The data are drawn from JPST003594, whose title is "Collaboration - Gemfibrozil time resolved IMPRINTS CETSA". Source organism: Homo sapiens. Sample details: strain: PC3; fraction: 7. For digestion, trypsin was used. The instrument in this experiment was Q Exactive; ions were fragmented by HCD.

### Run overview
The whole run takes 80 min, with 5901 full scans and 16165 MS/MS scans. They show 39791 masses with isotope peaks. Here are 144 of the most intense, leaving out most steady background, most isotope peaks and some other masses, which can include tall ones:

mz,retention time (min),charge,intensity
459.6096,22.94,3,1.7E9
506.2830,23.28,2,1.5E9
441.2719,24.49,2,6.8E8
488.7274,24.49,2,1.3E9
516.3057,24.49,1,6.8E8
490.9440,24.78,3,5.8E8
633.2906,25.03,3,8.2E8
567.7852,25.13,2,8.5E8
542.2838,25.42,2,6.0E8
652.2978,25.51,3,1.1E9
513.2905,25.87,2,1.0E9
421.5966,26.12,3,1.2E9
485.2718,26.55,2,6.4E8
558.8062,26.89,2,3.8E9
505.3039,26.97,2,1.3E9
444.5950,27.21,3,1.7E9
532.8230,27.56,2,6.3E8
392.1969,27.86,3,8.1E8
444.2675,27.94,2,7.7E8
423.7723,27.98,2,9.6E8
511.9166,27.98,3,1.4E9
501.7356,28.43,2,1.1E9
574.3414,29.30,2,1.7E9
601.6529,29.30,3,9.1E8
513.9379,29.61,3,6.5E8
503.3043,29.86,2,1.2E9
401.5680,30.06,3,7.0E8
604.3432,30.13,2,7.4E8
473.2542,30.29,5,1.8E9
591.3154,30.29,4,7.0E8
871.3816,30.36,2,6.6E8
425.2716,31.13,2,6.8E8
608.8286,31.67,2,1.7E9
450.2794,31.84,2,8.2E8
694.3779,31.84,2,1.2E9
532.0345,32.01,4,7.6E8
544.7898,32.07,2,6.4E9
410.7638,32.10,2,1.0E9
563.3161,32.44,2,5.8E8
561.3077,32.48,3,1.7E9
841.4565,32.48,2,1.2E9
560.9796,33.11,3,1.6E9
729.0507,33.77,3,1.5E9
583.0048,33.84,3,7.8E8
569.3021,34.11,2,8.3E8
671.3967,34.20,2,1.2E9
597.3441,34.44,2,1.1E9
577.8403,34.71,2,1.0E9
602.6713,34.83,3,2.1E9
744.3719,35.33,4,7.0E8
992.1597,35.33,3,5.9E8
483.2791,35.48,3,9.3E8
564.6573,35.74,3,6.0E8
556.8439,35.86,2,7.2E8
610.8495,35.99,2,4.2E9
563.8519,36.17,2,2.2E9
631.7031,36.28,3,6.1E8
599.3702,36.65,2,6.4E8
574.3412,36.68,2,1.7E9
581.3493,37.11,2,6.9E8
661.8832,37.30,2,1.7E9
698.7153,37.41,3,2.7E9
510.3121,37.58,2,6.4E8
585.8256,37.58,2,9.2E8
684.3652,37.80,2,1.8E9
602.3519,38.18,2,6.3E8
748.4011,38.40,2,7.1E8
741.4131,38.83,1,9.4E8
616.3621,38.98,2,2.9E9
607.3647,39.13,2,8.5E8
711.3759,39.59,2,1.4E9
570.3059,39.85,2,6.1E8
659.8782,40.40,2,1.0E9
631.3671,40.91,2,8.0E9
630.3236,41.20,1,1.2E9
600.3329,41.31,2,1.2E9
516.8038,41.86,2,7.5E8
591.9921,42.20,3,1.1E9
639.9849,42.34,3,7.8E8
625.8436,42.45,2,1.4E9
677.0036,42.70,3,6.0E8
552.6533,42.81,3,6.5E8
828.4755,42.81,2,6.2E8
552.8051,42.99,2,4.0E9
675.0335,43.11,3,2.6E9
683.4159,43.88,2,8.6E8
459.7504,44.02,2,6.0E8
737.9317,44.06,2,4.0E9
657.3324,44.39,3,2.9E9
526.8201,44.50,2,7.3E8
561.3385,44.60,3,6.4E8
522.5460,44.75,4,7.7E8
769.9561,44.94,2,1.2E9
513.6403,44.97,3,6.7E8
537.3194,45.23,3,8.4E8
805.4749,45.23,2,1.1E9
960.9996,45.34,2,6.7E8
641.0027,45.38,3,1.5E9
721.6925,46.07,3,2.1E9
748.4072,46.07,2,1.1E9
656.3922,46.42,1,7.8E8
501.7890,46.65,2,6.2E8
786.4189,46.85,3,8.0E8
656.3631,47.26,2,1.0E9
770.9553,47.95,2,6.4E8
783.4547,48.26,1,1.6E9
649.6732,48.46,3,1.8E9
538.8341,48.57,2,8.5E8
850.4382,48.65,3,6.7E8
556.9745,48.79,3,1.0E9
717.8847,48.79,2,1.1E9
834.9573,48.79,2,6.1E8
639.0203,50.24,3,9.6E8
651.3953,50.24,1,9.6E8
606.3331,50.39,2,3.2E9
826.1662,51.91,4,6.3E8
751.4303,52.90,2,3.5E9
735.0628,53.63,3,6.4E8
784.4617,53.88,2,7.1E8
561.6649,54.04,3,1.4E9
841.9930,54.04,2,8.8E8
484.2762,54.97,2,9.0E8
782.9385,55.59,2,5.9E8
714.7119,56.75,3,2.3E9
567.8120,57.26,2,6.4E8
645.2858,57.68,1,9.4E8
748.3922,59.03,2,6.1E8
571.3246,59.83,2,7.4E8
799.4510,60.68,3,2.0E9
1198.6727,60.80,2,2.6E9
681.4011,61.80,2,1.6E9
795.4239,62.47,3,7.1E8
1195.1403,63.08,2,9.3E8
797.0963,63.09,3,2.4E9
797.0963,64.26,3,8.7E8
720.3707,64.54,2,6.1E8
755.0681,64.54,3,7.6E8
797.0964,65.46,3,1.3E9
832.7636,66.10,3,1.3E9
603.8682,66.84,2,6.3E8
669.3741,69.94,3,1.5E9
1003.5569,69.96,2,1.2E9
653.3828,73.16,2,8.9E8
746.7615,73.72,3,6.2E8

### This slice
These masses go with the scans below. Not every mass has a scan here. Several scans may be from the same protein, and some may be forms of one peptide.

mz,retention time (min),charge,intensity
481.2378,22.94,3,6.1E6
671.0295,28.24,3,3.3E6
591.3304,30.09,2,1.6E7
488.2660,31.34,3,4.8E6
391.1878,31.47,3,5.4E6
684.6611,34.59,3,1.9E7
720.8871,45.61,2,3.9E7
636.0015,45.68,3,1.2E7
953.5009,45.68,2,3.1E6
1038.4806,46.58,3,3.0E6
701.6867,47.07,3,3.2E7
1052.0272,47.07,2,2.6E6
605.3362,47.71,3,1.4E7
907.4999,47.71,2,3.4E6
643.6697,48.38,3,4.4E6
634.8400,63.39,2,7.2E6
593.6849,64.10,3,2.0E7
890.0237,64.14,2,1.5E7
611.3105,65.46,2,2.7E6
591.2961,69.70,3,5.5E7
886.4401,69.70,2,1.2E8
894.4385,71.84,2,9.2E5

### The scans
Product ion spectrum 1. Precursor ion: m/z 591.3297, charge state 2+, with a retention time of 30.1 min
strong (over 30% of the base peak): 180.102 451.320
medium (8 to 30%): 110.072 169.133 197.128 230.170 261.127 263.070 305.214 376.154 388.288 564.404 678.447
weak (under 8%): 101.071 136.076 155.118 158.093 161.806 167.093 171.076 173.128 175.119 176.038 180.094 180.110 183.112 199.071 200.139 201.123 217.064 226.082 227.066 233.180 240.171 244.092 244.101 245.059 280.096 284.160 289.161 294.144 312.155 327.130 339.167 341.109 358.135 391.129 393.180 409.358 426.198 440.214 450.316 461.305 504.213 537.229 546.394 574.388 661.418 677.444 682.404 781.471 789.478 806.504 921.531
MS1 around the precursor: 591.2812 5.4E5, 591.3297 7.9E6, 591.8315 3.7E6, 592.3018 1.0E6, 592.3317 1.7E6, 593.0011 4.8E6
Peptide matches: {"LM[Oxidation]DQNLK[TMTpro]": 0.99}
Source protein: Isoform 2 of Tropomyosin alpha-3 chain (TPM3, P06753-2) (or a close relative)
Marked peaks: Q immonium = 101.071; b(2)-CH4SO = 197.128; b(2) = 261.127; cleaved tag = 305.214; b(3)-CH4SO = 312.155; int. DQN = 358.135; b(3) = 376.154; int. M[Oxidation]DQ = 391.129; b(4)-CH4SO = 440.214; y(1) = 451.320; b(4) = 504.213; y(2)-H2O = 546.394; y(2) = 564.404; y(3)-NH3 = 661.418; y(3) = 678.447; y(4)-NH3 = 789.478; y(4) = 806.504; y(5) = 921.531

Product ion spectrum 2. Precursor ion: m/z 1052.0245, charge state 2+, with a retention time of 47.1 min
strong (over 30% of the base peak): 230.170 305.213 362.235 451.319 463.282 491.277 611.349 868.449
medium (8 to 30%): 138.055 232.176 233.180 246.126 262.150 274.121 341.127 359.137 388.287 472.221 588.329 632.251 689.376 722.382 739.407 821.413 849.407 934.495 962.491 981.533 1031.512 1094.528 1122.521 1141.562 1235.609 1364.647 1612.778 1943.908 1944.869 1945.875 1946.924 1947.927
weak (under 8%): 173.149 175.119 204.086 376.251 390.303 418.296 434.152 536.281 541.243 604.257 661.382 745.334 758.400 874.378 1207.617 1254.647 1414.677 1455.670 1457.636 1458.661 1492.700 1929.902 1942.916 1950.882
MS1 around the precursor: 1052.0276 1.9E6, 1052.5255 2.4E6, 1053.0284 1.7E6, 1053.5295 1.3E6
Peptide matches: {"[TMTpro]-GEPTC[Carbamidomethyl]LC[Carbamidomethyl]IEQC[Carbamidomethyl]K[TMTpro]": 0.90}
Source protein: Follistatin-related protein 1 (FSTL1, Q12841)
Marked peaks: int. C[Carbamidomethyl]L-CO = 246.126; int. C[Carbamidomethyl]L = 274.121; cleaved tag = 305.213; int. PTC[Carbamidomethyl]-H2O = 341.127; int. PTC[Carbamidomethyl] = 359.137; b(1) = 362.235; int. C[Carbamidomethyl]LC[Carbamidomethyl] = 434.152; y(1) = 451.319; a(2) = 463.282; int. PTC[Carbamidomethyl]L = 472.221; b(2) = 491.277; b(3) = 588.329; y(2) = 611.349; int. PTC[Carbamidomethyl]LC[Carbamidomethyl] = 632.251; a(4) = 661.382; b(4) = 689.376; y(3)-NH3 = 722.382; y(3) = 739.407; int. PTC[Carbamidomethyl]LC[Carbamidomethyl]I = 745.334; a(5) = 821.413; b(5) = 849.407; y(4) = 868.449; a(6) = 934.495; b(6) = 962.491; y(5) = 981.533; a(7) = 1094.528; b(7) = 1122.521; y(6) = 1141.562; a(8) = 1207.617; b(8) = 1235.609; y(7) = 1254.647; b(9) = 1364.647; y(8) = 1414.677; b(10) = 1492.700; y(10) = 1612.778

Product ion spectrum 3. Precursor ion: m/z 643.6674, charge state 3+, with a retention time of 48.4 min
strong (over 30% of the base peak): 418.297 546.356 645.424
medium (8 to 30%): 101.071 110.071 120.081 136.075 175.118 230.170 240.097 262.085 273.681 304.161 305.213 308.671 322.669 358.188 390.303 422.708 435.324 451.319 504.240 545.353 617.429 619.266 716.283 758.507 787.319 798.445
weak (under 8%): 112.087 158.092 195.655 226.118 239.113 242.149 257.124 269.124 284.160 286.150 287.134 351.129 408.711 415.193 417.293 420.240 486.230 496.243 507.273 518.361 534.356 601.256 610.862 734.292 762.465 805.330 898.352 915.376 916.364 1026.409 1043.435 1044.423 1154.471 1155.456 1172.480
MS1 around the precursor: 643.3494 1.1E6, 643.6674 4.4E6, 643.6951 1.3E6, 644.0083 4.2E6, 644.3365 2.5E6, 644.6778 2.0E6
Peptide matches: no confident match

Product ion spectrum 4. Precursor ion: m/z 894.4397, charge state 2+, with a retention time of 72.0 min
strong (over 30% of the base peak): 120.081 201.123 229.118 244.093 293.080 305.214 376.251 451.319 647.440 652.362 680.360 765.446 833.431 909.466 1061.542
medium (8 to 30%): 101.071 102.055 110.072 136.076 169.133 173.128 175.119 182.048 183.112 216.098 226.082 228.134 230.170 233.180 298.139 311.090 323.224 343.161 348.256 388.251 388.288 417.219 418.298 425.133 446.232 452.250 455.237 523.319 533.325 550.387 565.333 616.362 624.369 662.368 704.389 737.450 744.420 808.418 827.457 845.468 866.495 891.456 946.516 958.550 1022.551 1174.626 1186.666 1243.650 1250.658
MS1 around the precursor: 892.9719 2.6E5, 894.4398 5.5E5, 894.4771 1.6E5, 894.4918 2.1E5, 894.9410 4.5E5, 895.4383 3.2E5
Peptide matches: {"[TMTpro]-M[Oxidation]LDQTLLDLNEM[Dioxidation]": 0.85}
Source protein: Isoform 2 of Tropomyosin alpha-3 chain (TPM3, P06753-2)
Marked peaks: Q immonium = 101.071; E immonium = 102.055; y(1) = 182.048; y(2)-H2O = 293.080; cleaved tag = 305.214; y(2) = 311.090; int. DLN = 343.161; y(3) = 425.133; b(1) = 452.250; b(2) = 565.333; b(3)-CH4SO = 616.362; a(3) = 652.362; b(3) = 680.360; b(4)-CH4SO = 744.420; b(4) = 808.418; b(5)-CH4SO = 845.468; b(5)-H2O = 891.456; b(5) = 909.466; b(6)-CH4SO = 958.550; b(6) = 1022.551; b(8)-CH4SO = 1186.666; b(8) = 1250.658

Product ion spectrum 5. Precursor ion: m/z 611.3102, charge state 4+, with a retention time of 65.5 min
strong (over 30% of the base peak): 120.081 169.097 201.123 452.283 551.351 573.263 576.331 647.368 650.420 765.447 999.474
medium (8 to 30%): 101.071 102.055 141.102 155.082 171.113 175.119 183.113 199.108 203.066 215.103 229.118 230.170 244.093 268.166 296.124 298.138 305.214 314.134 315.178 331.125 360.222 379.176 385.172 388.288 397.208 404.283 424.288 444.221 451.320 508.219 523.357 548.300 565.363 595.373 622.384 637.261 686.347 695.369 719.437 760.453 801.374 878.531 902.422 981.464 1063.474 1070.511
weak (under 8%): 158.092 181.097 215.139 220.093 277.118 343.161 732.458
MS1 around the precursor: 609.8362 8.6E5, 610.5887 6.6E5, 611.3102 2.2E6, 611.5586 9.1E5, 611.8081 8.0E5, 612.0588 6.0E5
Peptide matches: {"[TMTpro]-FVVDLSDQVAPTDIEEGM[Oxidation]R picked at isotope +1": 0.99}
Source protein: 26S proteasome regulatory subunit 7 (PSMC2, P35998)
Marked peaks: Q immonium = 101.071; E immonium = 102.055; F immonium = 120.081; y(1)-NH3 = 158.092; y(1) = 175.119; int. VAP = 268.166; int. PTD-H2O = 296.124; cleaved tag = 305.214; int. PTD = 314.134; y(3)-CH4SO = 315.178; int. SDQ = 331.125; int. DQV = 343.161; y(3) = 379.176; int. APTD = 385.172; a(1) = 424.288; y(4)-CH4SO = 444.221; b(1) = 452.283; y(4) = 508.219; a(2) = 523.357; b(2) = 551.351; y(5)-CH4SO = 573.263; y(5) = 637.261; b(3) = 650.420; y(6)-CH4SO = 686.347; b(4) = 765.447; y(7)-CH4SO = 801.374; b(5) = 878.531; y(8)-CH4SO = 902.422; y(9)-CH4SO = 999.474; y(9) = 1063.474; y(10)-CH4SO = 1070.511

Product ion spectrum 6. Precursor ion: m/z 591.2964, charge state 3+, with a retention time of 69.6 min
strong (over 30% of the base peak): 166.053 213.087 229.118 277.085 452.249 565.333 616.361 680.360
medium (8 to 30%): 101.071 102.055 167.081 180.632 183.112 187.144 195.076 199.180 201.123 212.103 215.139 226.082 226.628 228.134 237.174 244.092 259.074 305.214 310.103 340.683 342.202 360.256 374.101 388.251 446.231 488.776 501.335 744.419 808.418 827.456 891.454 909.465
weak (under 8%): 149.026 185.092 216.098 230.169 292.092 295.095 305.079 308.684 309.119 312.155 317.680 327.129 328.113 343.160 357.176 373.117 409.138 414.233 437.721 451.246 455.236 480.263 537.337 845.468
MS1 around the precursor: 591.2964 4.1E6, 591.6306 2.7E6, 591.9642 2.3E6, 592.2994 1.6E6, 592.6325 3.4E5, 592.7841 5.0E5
Compared with scan 4, this peptide measures about 16.00 Da lighter. Shared peaks include scan 4's b(1), b(2), b(3), b(4) and b(5). Moved by the same mass: scan 4's y(1) to 166.053, y(2) to 295.095, y(3) to 409.138.
Peptide matches: {"[TMTpro]-M[Oxidation]LDQTLLDLNEM[Oxidation]": 0.99}
Source protein: Isoform 2 of Tropomyosin alpha-3 chain (TPM3, P06753-2)
Marked peaks: Q immonium = 101.071; E immonium = 102.055; y(1) = 166.053; y(2)-H2O = 277.085; y(2) = 295.095; cleaved tag = 305.214; int. LLD = 342.202; int. DLN = 343.160; int. LDQ = 357.176; y(3) = 409.138; b(1) = 452.249; b(2)-CH4SO = 501.335; a(2) = 537.337; b(2) = 565.333; b(3)-CH4SO = 616.361; b(3) = 680.360; b(4)-CH4SO = 744.419; b(4) = 808.418; b(5)-CH4SO = 845.468; b(5)-H2O = 891.454; b(5) = 909.465

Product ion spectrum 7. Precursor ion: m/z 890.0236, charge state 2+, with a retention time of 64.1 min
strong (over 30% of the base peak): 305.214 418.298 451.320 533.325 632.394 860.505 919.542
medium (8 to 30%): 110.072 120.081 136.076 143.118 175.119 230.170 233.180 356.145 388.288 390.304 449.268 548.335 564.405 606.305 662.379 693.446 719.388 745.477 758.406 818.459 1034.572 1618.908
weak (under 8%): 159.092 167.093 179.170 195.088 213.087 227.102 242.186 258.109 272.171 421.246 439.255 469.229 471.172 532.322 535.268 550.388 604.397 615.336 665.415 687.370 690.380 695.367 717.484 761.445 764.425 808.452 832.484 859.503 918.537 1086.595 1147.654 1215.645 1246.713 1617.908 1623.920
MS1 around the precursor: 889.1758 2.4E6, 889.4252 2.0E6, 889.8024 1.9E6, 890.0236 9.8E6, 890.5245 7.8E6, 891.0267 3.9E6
Peptide matches: {"[TMTpro]-IDVLDPEELK[TMTpro]": 0.99}
Source protein: Protein PBDC1 (PBDC1, Q9BVG4)
Marked peaks: int. DP = 213.087; int. PE = 227.102; cleaved tag = 305.214; int. PEE = 356.145; a(1) = 390.304; b(1) = 418.298; y(1) = 451.320; int. PEEL = 469.229; int. DPEE = 471.172; b(2) = 533.325; y(2) = 564.405; a(3) = 604.397; b(3) = 632.394; y(3) = 693.446; a(4) = 717.484; b(4) = 745.477; b(5) = 860.505; y(5) = 919.542; y(6) = 1034.572; b(7) = 1086.595; y(7) = 1147.654; b(8) = 1215.645; y(8) = 1246.713

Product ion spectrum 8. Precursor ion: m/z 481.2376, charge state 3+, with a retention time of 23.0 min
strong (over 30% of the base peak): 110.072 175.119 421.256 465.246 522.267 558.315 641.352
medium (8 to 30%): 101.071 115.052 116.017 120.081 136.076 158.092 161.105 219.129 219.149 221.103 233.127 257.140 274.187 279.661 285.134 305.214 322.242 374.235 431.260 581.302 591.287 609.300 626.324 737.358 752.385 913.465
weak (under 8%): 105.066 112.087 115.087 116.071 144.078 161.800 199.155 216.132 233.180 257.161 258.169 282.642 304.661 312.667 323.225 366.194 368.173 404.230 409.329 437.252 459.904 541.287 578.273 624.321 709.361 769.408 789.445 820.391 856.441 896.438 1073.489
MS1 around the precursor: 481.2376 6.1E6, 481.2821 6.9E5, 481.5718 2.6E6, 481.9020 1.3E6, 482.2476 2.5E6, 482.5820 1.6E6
Peptide matches: {"[TMTpro]-C[Carbamidomethyl]GSQM[Oxidation]HFVR": 0.99}
Source protein: Glucose-6-phosphate 1-dehydrogenase (G6PD, P11413)
Marked peaks: Q immonium = 101.071; H immonium = 110.072; R-NH3 immonium = 112.087; F immonium = 120.081; y(1)-NH3 = 158.092; y(1) = 175.119; int. HF-CO = 257.140; y(2)-NH3 = 257.161; y(2) = 274.187; y(4)^2 = 279.661; int. HF = 285.134; cleaved tag = 305.214; y(3)-NH3 = 404.230; y(3) = 421.256; a(1) = 437.252; precursor-CH4SO^3 = 459.904; b(1) = 465.246; b(2) = 522.267; y(4)-NH3 = 541.287; y(4) = 558.315; a(3) = 581.302; b(3)-H2O = 591.287; b(3) = 609.300; y(5)-CH4SO = 641.352; a(4) = 709.361; b(4) = 737.358; y(6)-CH4SO = 769.408; b(5)-CH4SO = 820.391; y(7)-CH4SO = 856.441; y(8)-CH4SO = 913.465

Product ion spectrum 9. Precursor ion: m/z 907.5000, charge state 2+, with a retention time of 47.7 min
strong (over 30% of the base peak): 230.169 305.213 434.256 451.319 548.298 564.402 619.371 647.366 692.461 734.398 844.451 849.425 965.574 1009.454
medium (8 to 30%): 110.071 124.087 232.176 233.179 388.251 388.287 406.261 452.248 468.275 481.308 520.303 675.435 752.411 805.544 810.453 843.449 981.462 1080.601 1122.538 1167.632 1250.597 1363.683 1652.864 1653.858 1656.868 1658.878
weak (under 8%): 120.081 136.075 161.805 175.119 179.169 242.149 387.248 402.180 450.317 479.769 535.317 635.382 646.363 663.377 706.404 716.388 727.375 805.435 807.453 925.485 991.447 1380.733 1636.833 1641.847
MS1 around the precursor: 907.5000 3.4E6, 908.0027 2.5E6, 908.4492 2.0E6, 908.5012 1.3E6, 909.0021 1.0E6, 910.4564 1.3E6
Peptide matches: {"[TMTpro]-ENVSN[Deamidated]C[Carbamidomethyl]IQLK[TMTpro]": 0.99}
Source protein: Malignant T-cell-amplified sequence 1 (MCTS1, Q9ULC4)
Marked peaks: int. IQ = 242.149; cleaved tag = 305.213; int. C[Carbamidomethyl]IQ = 402.180; a(1) = 406.261; b(1) = 434.256; y(1) = 451.319; a(2) = 520.303; b(2) = 548.298; y(2) = 564.402; a(3) = 619.371; b(3) = 647.366; y(3)-NH3 = 675.435; y(3) = 692.461; a(4) = 706.404; b(4)-H2O = 716.388; b(4) = 734.398; y(4) = 805.544; b(5) = 849.425; y(5) = 965.574; a(6) = 981.462; b(6)-H2O = 991.447; b(6) = 1009.454; y(6) = 1080.601; b(7) = 1122.538; y(7) = 1167.632; b(8) = 1250.597; b(9) = 1363.683; y(9) = 1380.733

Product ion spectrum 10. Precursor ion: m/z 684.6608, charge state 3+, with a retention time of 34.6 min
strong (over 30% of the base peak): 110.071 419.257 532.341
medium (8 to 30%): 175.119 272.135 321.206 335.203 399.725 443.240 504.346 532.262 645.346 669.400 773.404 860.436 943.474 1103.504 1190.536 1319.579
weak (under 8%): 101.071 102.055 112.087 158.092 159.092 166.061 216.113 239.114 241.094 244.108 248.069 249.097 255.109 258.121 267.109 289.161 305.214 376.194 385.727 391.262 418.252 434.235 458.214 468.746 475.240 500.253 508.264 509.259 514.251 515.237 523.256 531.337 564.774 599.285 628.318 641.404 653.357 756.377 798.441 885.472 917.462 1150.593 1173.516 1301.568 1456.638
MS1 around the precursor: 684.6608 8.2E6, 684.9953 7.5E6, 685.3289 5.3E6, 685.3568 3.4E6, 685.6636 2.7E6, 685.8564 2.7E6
Peptide matches: {"[TMTpro]-NIHESC[Carbamidomethyl]M[Oxidation]SQIGWNR": 0.99}
Source protein: Glucose-6-phosphate 1-dehydrogenase (G6PD, P11413)
Marked peaks: Q immonium = 101.071; E immonium = 102.055; H immonium = 110.071; R-NH3 immonium = 112.087; y(1)-NH3 = 158.092; W immonium = 159.092; y(1) = 175.119; int. GW-CO = 216.113; int. HE-CO = 239.114; int. GW = 244.108; int. SC[Carbamidomethyl] = 248.069; int. HE-H2O = 249.097; y(4)-NH3^2 = 258.121; int. HE = 267.109; y(2)-NH3 = 272.135; y(2) = 289.161; cleaved tag = 305.214; b(3)^2 = 335.203; a(1) = 391.262; b(4)^2 = 399.725; b(1) = 419.257; b(5)-H2O^2 = 434.235; b(5)^2 = 443.240; y(3)-NH3 = 458.214; y(3) = 475.240; a(2) = 504.346; b(6)-H2O^2 = 514.251; y(4)-NH3 = 515.237; b(6)^2 = 523.256; y(4) = 532.262; b(2) = 532.341; y(5)-NH3 = 628.318; a(3) = 641.404; y(5) = 645.346; b(3) = 669.400; y(6)-NH3 = 756.377; y(6) = 773.404; b(4) = 798.441; y(7) = 860.436; b(5) = 885.472; y(8)-CH4SO = 943.474; y(9)-CH4SO = 1103.504; y(10)-CH4SO = 1190.536; y(11)-CH4SO = 1319.579; y(12)-CH4SO = 1456.638

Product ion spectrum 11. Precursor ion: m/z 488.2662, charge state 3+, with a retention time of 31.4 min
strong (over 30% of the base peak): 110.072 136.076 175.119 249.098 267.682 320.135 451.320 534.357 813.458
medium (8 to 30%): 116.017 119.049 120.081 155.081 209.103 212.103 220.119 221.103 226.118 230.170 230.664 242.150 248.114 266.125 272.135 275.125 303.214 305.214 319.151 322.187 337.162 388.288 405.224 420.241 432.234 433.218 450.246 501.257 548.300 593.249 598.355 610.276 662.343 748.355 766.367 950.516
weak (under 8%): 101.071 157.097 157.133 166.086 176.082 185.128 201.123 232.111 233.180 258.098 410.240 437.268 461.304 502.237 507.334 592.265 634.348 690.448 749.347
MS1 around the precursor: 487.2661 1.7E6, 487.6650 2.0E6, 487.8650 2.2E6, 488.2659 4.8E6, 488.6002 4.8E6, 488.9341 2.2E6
Peptide matches: {"QHALC[Carbamidomethyl]VGVM[Oxidation]K[TMTpro]": 0.99}
Source protein: Malignant T-cell-amplified sequence 1 (MCTS1, Q9ULC4) (or a close relative)
Marked peaks: a(1) = 101.071; H immonium = 110.072; b(2)-H2O = 248.114; b(2)-NH3 = 249.098; b(2) = 266.125; cleaved tag = 305.214; b(3)-H2O = 319.151; b(3)-NH3 = 320.135; int. HAL = 322.187; b(3) = 337.162; b(4)-H2O = 432.234; b(8)^2 = 433.218; b(4) = 450.246; y(1) = 451.320; y(2)-CH4SO = 534.357; b(5)-H2O = 592.265; b(5)-NH3 = 593.249; y(2) = 598.355; b(5) = 610.276; y(4)-CH4SO = 690.448; b(7)-H2O = 748.355; b(7)-NH3 = 749.347; b(7) = 766.367

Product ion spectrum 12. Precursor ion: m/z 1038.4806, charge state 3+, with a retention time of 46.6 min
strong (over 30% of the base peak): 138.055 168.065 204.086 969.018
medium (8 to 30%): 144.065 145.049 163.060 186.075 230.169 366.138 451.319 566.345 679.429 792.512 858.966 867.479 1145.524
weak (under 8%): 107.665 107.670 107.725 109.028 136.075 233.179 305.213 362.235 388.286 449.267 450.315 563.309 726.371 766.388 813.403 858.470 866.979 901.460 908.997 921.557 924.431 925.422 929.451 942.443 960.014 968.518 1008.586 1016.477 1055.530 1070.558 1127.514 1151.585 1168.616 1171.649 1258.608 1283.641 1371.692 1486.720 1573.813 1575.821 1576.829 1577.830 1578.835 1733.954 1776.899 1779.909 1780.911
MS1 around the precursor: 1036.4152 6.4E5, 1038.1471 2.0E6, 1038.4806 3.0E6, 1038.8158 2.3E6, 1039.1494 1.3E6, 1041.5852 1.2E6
Peptide matches: {"[TMTpro]-GSN[Glycan:HexNAc2Hex6]YSEILDK[TMTpro] picked at isotope +1": 0.90}
Source protein: Follistatin-related protein 1 (FSTL1, Q12841)
Marked peaks: Y immonium = 136.075; HexNAc fragment = 138.055; HexNAc fragment = 144.065; HexNAc-2H2O = 168.065; HexNAc-H2O = 186.075; HexNAc = 204.086; cleaved tag = 305.213; b(1) = 362.235; HexHexNAc = 366.138; b(2) = 449.267; y(1) = 451.319; b(3) = 563.309; y(2) = 566.345; y(3) = 679.429; b(4) = 726.371; y(4) = 792.512; b(5) = 813.403; Y0^2 = 867.479; y(5) = 921.557; b(6)-H2O = 924.431; b(6)-NH3 = 925.422; b(6) = 942.443; Y1^2 = 969.018; y(6) = 1008.586; b(7) = 1055.530; Y2^2 = 1070.558; b(8)-NH3 = 1151.585; b(8) = 1168.616; y(7) = 1171.649; b(9) = 1283.641; Y0 = 1733.954

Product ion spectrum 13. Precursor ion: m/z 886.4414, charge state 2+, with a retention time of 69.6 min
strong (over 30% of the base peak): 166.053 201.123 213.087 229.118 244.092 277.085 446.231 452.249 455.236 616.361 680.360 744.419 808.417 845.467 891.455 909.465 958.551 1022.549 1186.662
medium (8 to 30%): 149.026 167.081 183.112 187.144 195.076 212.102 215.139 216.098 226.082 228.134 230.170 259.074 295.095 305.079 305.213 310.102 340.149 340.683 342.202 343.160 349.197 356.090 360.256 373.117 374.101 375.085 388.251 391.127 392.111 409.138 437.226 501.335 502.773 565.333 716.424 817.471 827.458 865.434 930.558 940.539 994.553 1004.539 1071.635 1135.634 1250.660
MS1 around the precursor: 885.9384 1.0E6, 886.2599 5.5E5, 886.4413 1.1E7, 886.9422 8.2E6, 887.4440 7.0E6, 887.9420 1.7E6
The same neutral mass as scan 6, in a different charge state and at about the same time. The peaks in common include scan 6's b(1), b(2), b(3), b(4), b(5), y(1), y(2) and y(3).
Peptide matches: {"[TMTpro]-M[Oxidation]LDQTLLDLNEM[Oxidation]": 0.99}
Source protein: Isoform 2 of Tropomyosin alpha-3 chain (TPM3, P06753-2)
Marked peaks: y(1) = 166.053; y(2)-H2O = 277.085; y(2) = 295.095; cleaved tag = 305.213; int. LLD = 342.202; int. DLN = 343.160; y(3)-H2O = 391.127; y(3)-NH3 = 392.111; y(3) = 409.138; b(1) = 452.249; b(2)-CH4SO = 501.335; b(2) = 565.333; b(3)-CH4SO = 616.361; b(3) = 680.360; b(4)-CH4SO = 744.419; b(4) = 808.417; b(5)-CH4SO = 845.467; b(5)-H2O = 891.455; b(5) = 909.465; b(6)-CH4SO = 958.551; a(6) = 994.553; b(6)-H2O = 1004.539; b(6) = 1022.549; b(7)-CH4SO = 1071.635; b(7) = 1135.634; b(8)-CH4SO = 1186.662; b(8) = 1250.660

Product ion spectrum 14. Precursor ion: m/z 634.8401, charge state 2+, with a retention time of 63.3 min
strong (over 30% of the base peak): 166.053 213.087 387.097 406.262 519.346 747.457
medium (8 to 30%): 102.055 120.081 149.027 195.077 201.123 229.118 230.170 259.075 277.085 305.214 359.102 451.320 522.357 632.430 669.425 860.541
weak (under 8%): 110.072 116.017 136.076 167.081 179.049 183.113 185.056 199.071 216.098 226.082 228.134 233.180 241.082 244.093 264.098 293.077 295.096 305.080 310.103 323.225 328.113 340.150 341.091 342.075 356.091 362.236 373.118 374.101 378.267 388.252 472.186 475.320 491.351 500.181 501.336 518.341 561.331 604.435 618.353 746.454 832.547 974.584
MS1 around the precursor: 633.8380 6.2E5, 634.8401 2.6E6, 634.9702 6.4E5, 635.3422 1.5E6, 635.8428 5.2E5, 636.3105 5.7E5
Relative to scan 6, the neutral mass is about 503.20 Da lighter. Recurring here: that scan's y(1) and y(2). Shifted by that mass: that scan's b(5) to 406.262 (b(1) here).
Peptide matches: {"[TMTpro]-TLLDLNEM[Oxidation]": 0.99}
Source protein: Isoform 2 of Tropomyosin alpha-3 chain (TPM3, P06753-2)
Marked peaks: E immonium = 102.055; y(1) = 166.053; int. LD-CO = 201.123; int. NE-CO = 216.098; int. NE-H2O = 226.082; int. LN = 228.134; int. LD = 229.118; int. NE = 244.093; y(2)-H2O = 277.085; y(2) = 295.096; cleaved tag = 305.214; a(1) = 378.267; b(1) = 406.262; a(2) = 491.351; b(2)-H2O = 501.336; b(2) = 519.346; a(3) = 604.435; b(3) = 632.430; b(4) = 747.457; a(5) = 832.547; b(5) = 860.541; b(6) = 974.584

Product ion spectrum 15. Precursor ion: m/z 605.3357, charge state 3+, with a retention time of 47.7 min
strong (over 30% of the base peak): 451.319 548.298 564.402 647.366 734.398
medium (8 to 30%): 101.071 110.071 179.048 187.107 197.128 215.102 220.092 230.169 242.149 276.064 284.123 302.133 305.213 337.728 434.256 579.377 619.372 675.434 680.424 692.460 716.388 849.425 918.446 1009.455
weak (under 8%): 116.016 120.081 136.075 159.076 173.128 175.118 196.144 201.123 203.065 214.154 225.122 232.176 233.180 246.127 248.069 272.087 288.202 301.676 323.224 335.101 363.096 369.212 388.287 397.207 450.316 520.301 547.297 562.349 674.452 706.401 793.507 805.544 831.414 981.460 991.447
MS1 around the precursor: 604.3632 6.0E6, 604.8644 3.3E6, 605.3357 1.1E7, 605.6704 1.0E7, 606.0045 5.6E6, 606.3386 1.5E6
The same neutral mass as scan 9, in a different charge state and at about the same time. Recurring here: scan 9's b(3), b(4), b(5), b(6), y(1), y(2), y(3) and y(4).
Peptide matches: {"[TMTpro]-ENVSN[Deamidated]C[Carbamidomethyl]IQLK[TMTpro]": 0.99}
Source protein: Malignant T-cell-amplified sequence 1 (MCTS1, Q9ULC4)
Marked peaks: Q immonium = 101.071; int. VS = 187.107; int. SN[Deamidated] = 203.065; int. IQ-CO = 214.154; int. IQ = 242.149; int. N[Deamidated]C[Carbamidomethyl]-CO = 248.069; int. N[Deamidated]C[Carbamidomethyl] = 276.064; int. VSN[Deamidated]-H2O = 284.123; int. VSN[Deamidated] = 302.133; cleaved tag = 305.213; int. SN[Deamidated]C[Carbamidomethyl] = 363.096; b(1) = 434.256; y(1) = 451.319; a(2) = 520.301; b(2) = 548.298; y(2) = 564.402; a(3) = 619.372; b(3) = 647.366; y(3)-H2O = 674.452; y(3)-NH3 = 675.434; y(3) = 692.460; a(4) = 706.401; b(4)-H2O = 716.388; b(4) = 734.398; y(4) = 805.544; b(5)-H2O = 831.414; b(5) = 849.425; a(6) = 981.460; b(6)-H2O = 991.447; b(6) = 1009.455

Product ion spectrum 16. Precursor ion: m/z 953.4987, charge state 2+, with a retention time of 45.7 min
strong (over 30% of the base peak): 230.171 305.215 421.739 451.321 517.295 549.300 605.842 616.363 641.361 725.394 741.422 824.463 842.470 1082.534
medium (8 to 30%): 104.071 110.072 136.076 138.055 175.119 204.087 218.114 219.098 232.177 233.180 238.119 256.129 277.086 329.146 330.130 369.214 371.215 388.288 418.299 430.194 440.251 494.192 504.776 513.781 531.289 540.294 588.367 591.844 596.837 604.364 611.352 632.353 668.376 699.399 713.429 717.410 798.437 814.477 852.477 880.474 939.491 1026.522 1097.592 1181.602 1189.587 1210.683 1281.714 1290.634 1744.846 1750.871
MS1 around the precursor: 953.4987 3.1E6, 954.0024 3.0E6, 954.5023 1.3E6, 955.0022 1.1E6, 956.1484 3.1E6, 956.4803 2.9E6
Peptide matches: {"[TMTpro]-PDVTYSDVGGC[Carbamidomethyl]K[TMTpro]": 0.99}
Source protein: 26S proteasome regulatory subunit 7 (PSMC2, P35998)
Marked peaks: Y immonium = 136.076; cleaved tag = 305.215; int. DVGG = 329.146; y(1) = 451.321; b(2) = 517.295; a(3) = 588.367; y(2) = 611.352; b(3) = 616.363; y(3) = 668.376; b(4)-H2O = 699.399; b(4) = 717.410; y(4) = 725.394; y(5) = 824.463; a(5) = 852.477; b(5) = 880.474; y(6) = 939.491; y(7) = 1026.522; b(7) = 1082.534; b(8) = 1181.602; y(8) = 1189.587; y(9) = 1290.634

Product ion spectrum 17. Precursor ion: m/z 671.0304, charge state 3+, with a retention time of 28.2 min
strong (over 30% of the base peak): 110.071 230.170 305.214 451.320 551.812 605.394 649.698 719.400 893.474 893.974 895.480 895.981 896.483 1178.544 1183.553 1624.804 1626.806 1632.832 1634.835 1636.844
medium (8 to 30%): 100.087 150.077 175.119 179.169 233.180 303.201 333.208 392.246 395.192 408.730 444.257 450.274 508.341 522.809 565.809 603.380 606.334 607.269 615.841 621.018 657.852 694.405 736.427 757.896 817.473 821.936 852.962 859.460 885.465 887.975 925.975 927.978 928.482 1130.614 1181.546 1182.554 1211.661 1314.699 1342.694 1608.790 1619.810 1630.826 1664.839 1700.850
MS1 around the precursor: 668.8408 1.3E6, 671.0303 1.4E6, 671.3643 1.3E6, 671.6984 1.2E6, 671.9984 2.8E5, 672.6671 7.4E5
Peptide matches: {"[TMTpro]-SSTRPPAEM[Oxidation]EPGK[TMTpro]": 0.99}
Source protein: Rab-like protein 6 (RABL6, Q3YEC7)
Marked peaks: y(3)^2 = 303.201; cleaved tag = 305.214; b(1) = 392.246; b(5)-NH3^2 = 408.730; y(1) = 451.320; y(2) = 508.341; b(8)^2 = 565.809; y(3) = 605.394; precursor-CH4SO^3 = 649.698; b(4)-NH3 = 719.400; b(4) = 736.427; y(11)-H2O^2 = 757.896; y(5)-CH4SO = 817.473; b(8) = 1130.614; y(9)-CH4SO = 1211.661; b(10)-CH4SO = 1342.694

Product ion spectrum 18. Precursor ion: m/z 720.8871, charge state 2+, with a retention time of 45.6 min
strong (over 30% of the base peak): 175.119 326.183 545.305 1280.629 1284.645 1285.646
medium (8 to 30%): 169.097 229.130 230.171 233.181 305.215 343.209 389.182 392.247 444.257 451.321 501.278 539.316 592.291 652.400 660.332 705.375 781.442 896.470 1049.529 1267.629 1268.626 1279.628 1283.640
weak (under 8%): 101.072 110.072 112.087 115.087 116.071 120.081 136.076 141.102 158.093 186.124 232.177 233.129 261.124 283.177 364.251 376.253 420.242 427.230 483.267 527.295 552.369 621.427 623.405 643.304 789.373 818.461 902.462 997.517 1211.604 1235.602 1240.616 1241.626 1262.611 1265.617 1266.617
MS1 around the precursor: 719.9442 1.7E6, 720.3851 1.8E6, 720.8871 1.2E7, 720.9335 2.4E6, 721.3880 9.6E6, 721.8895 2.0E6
Peptide matches: {"[TMTpro]-SFLEDTTPAR": 0.99}
Source protein: Rab-like protein 6 (RABL6, Q3YEC7)
Marked peaks: R-NH3 immonium = 112.087; F immonium = 120.081; int. PA-CO = 141.102; y(1)-NH3 = 158.093; int. PA = 169.097; y(1) = 175.119; y(2)-NH3 = 229.130; cleaved tag = 305.215; y(3)-NH3 = 326.183; y(3) = 343.209; a(1) = 364.251; b(1) = 392.247; y(4)-NH3 = 427.230; y(4) = 444.257; y(5)-H2O = 527.295; b(2) = 539.316; y(5) = 545.305; y(6)-NH3 = 643.304; b(3) = 652.400; y(6) = 660.332; b(4) = 781.442; y(7) = 789.373; b(5) = 896.470; y(8) = 902.462; b(6) = 997.517; y(9) = 1049.529
Probable co-eluting peptide: [TMTpro]-DGDLIATK[TMTpro] [z=2] - y(1) = 451.321; y(2) = 552.369; b(3) = 592.291; y(3) = 623.405; b(4) = 705.375; b(5) = 818.461

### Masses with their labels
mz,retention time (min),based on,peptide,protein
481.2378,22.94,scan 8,[TMTpro]-C[Carbamidomethyl]GSQM[Oxidation]HFVR,G6PD
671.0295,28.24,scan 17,[TMTpro]-SSTRPPAEM[Oxidation]EPGK[TMTpro],RABL6
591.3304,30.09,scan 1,LM[Oxidation]DQNLK[TMTpro],TPM3 (or a close relative)
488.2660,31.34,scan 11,QHALC[Carbamidomethyl]VGVM[Oxidation]K[TMTpro],MCTS1 (or a close relative)
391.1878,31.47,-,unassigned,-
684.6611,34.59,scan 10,[TMTpro]-NIHESC[Carbamidomethyl]M[Oxidation]SQIGWNR,G6PD
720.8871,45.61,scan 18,[TMTpro]-SFLEDTTPAR,RABL6
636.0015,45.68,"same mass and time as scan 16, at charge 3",[TMTpro]-PDVTYSDVGGC[Carbamidomethyl]K[TMTpro],PSMC2
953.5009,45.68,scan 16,[TMTpro]-PDVTYSDVGGC[Carbamidomethyl]K[TMTpro],PSMC2
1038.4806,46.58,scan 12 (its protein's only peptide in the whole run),[TMTpro]-GSN[Glycan:HexNAc2Hex6]YSEILDK[TMTpro] picked at isotope +1,FSTL1 (rests on one peptide)
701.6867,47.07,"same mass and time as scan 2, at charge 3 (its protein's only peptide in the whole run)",[TMTpro]-GEPTC[Carbamidomethyl]LC[Carbamidomethyl]IEQC[Carbamidomethyl]K[TMTpro],FSTL1 (rests on one peptide)
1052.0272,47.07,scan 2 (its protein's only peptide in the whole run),[TMTpro]-GEPTC[Carbamidomethyl]LC[Carbamidomethyl]IEQC[Carbamidomethyl]K[TMTpro],FSTL1 (rests on one peptide)
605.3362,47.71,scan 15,[TMTpro]-ENVSN[Deamidated]C[Carbamidomethyl]IQLK[TMTpro],MCTS1
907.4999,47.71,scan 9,[TMTpro]-ENVSN[Deamidated]C[Carbamidomethyl]IQLK[TMTpro],MCTS1
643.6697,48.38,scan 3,unassigned,-
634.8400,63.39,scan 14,[TMTpro]-TLLDLNEM[Oxidation],TPM3
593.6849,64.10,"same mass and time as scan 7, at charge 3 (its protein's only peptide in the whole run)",[TMTpro]-IDVLDPEELK[TMTpro],PBDC1 (rests on one peptide)
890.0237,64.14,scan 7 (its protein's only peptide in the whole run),[TMTpro]-IDVLDPEELK[TMTpro],PBDC1 (rests on one peptide)
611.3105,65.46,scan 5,[TMTpro]-FVVDLSDQVAPTDIEEGM[Oxidation]R picked at isotope +1,PSMC2
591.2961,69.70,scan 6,[TMTpro]-M[Oxidation]LDQTLLDLNEM[Oxidation],TPM3
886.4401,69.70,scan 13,[TMTpro]-M[Oxidation]LDQTLLDLNEM[Oxidation],TPM3
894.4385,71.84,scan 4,[TMTpro]-M[Oxidation]LDQTLLDLNEM[Dioxidation],TPM3

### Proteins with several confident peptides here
- Scans 1, 4, 6, 13 and 14: 3 peptides of Isoform 2 of Tropomyosin alpha-3 chain (TPM3, P06753-2). These scans cover residues 163-169 and 237-248 of its 248 residues. 1 of the peptides could also come from a close relative.
- Scans 2 and 12: 2 peptides of Follistatin-related protein 1 (FSTL1, Q12841). These scans cover residues 48-59 and 142-151 of its 308 residues.
- Scans 5 and 16: 2 peptides of 26S proteasome regulatory subunit 7 (PSMC2, P35998). These scans cover residues 121-139 and 170-181 of its 433 residues.
- Scans 8 and 10: 2 peptides of Glucose-6-phosphate 1-dehydrogenase (G6PD, P11413). These scans cover residues 153-166 and 446-454 of its 515 residues.
- Scans 9, 11 and 15: 2 peptides of Malignant T-cell-amplified sequence 1 (MCTS1, Q9ULC4). These scans cover residues 9-18 and 140-149 of its 181 residues. 1 of the peptides could also come from a close relative.
- Scans 17 and 18: 2 peptides of Rab-like protein 6 (RABL6, Q3YEC7). These scans cover residues 402-411 and 534-546 of its 729 residues.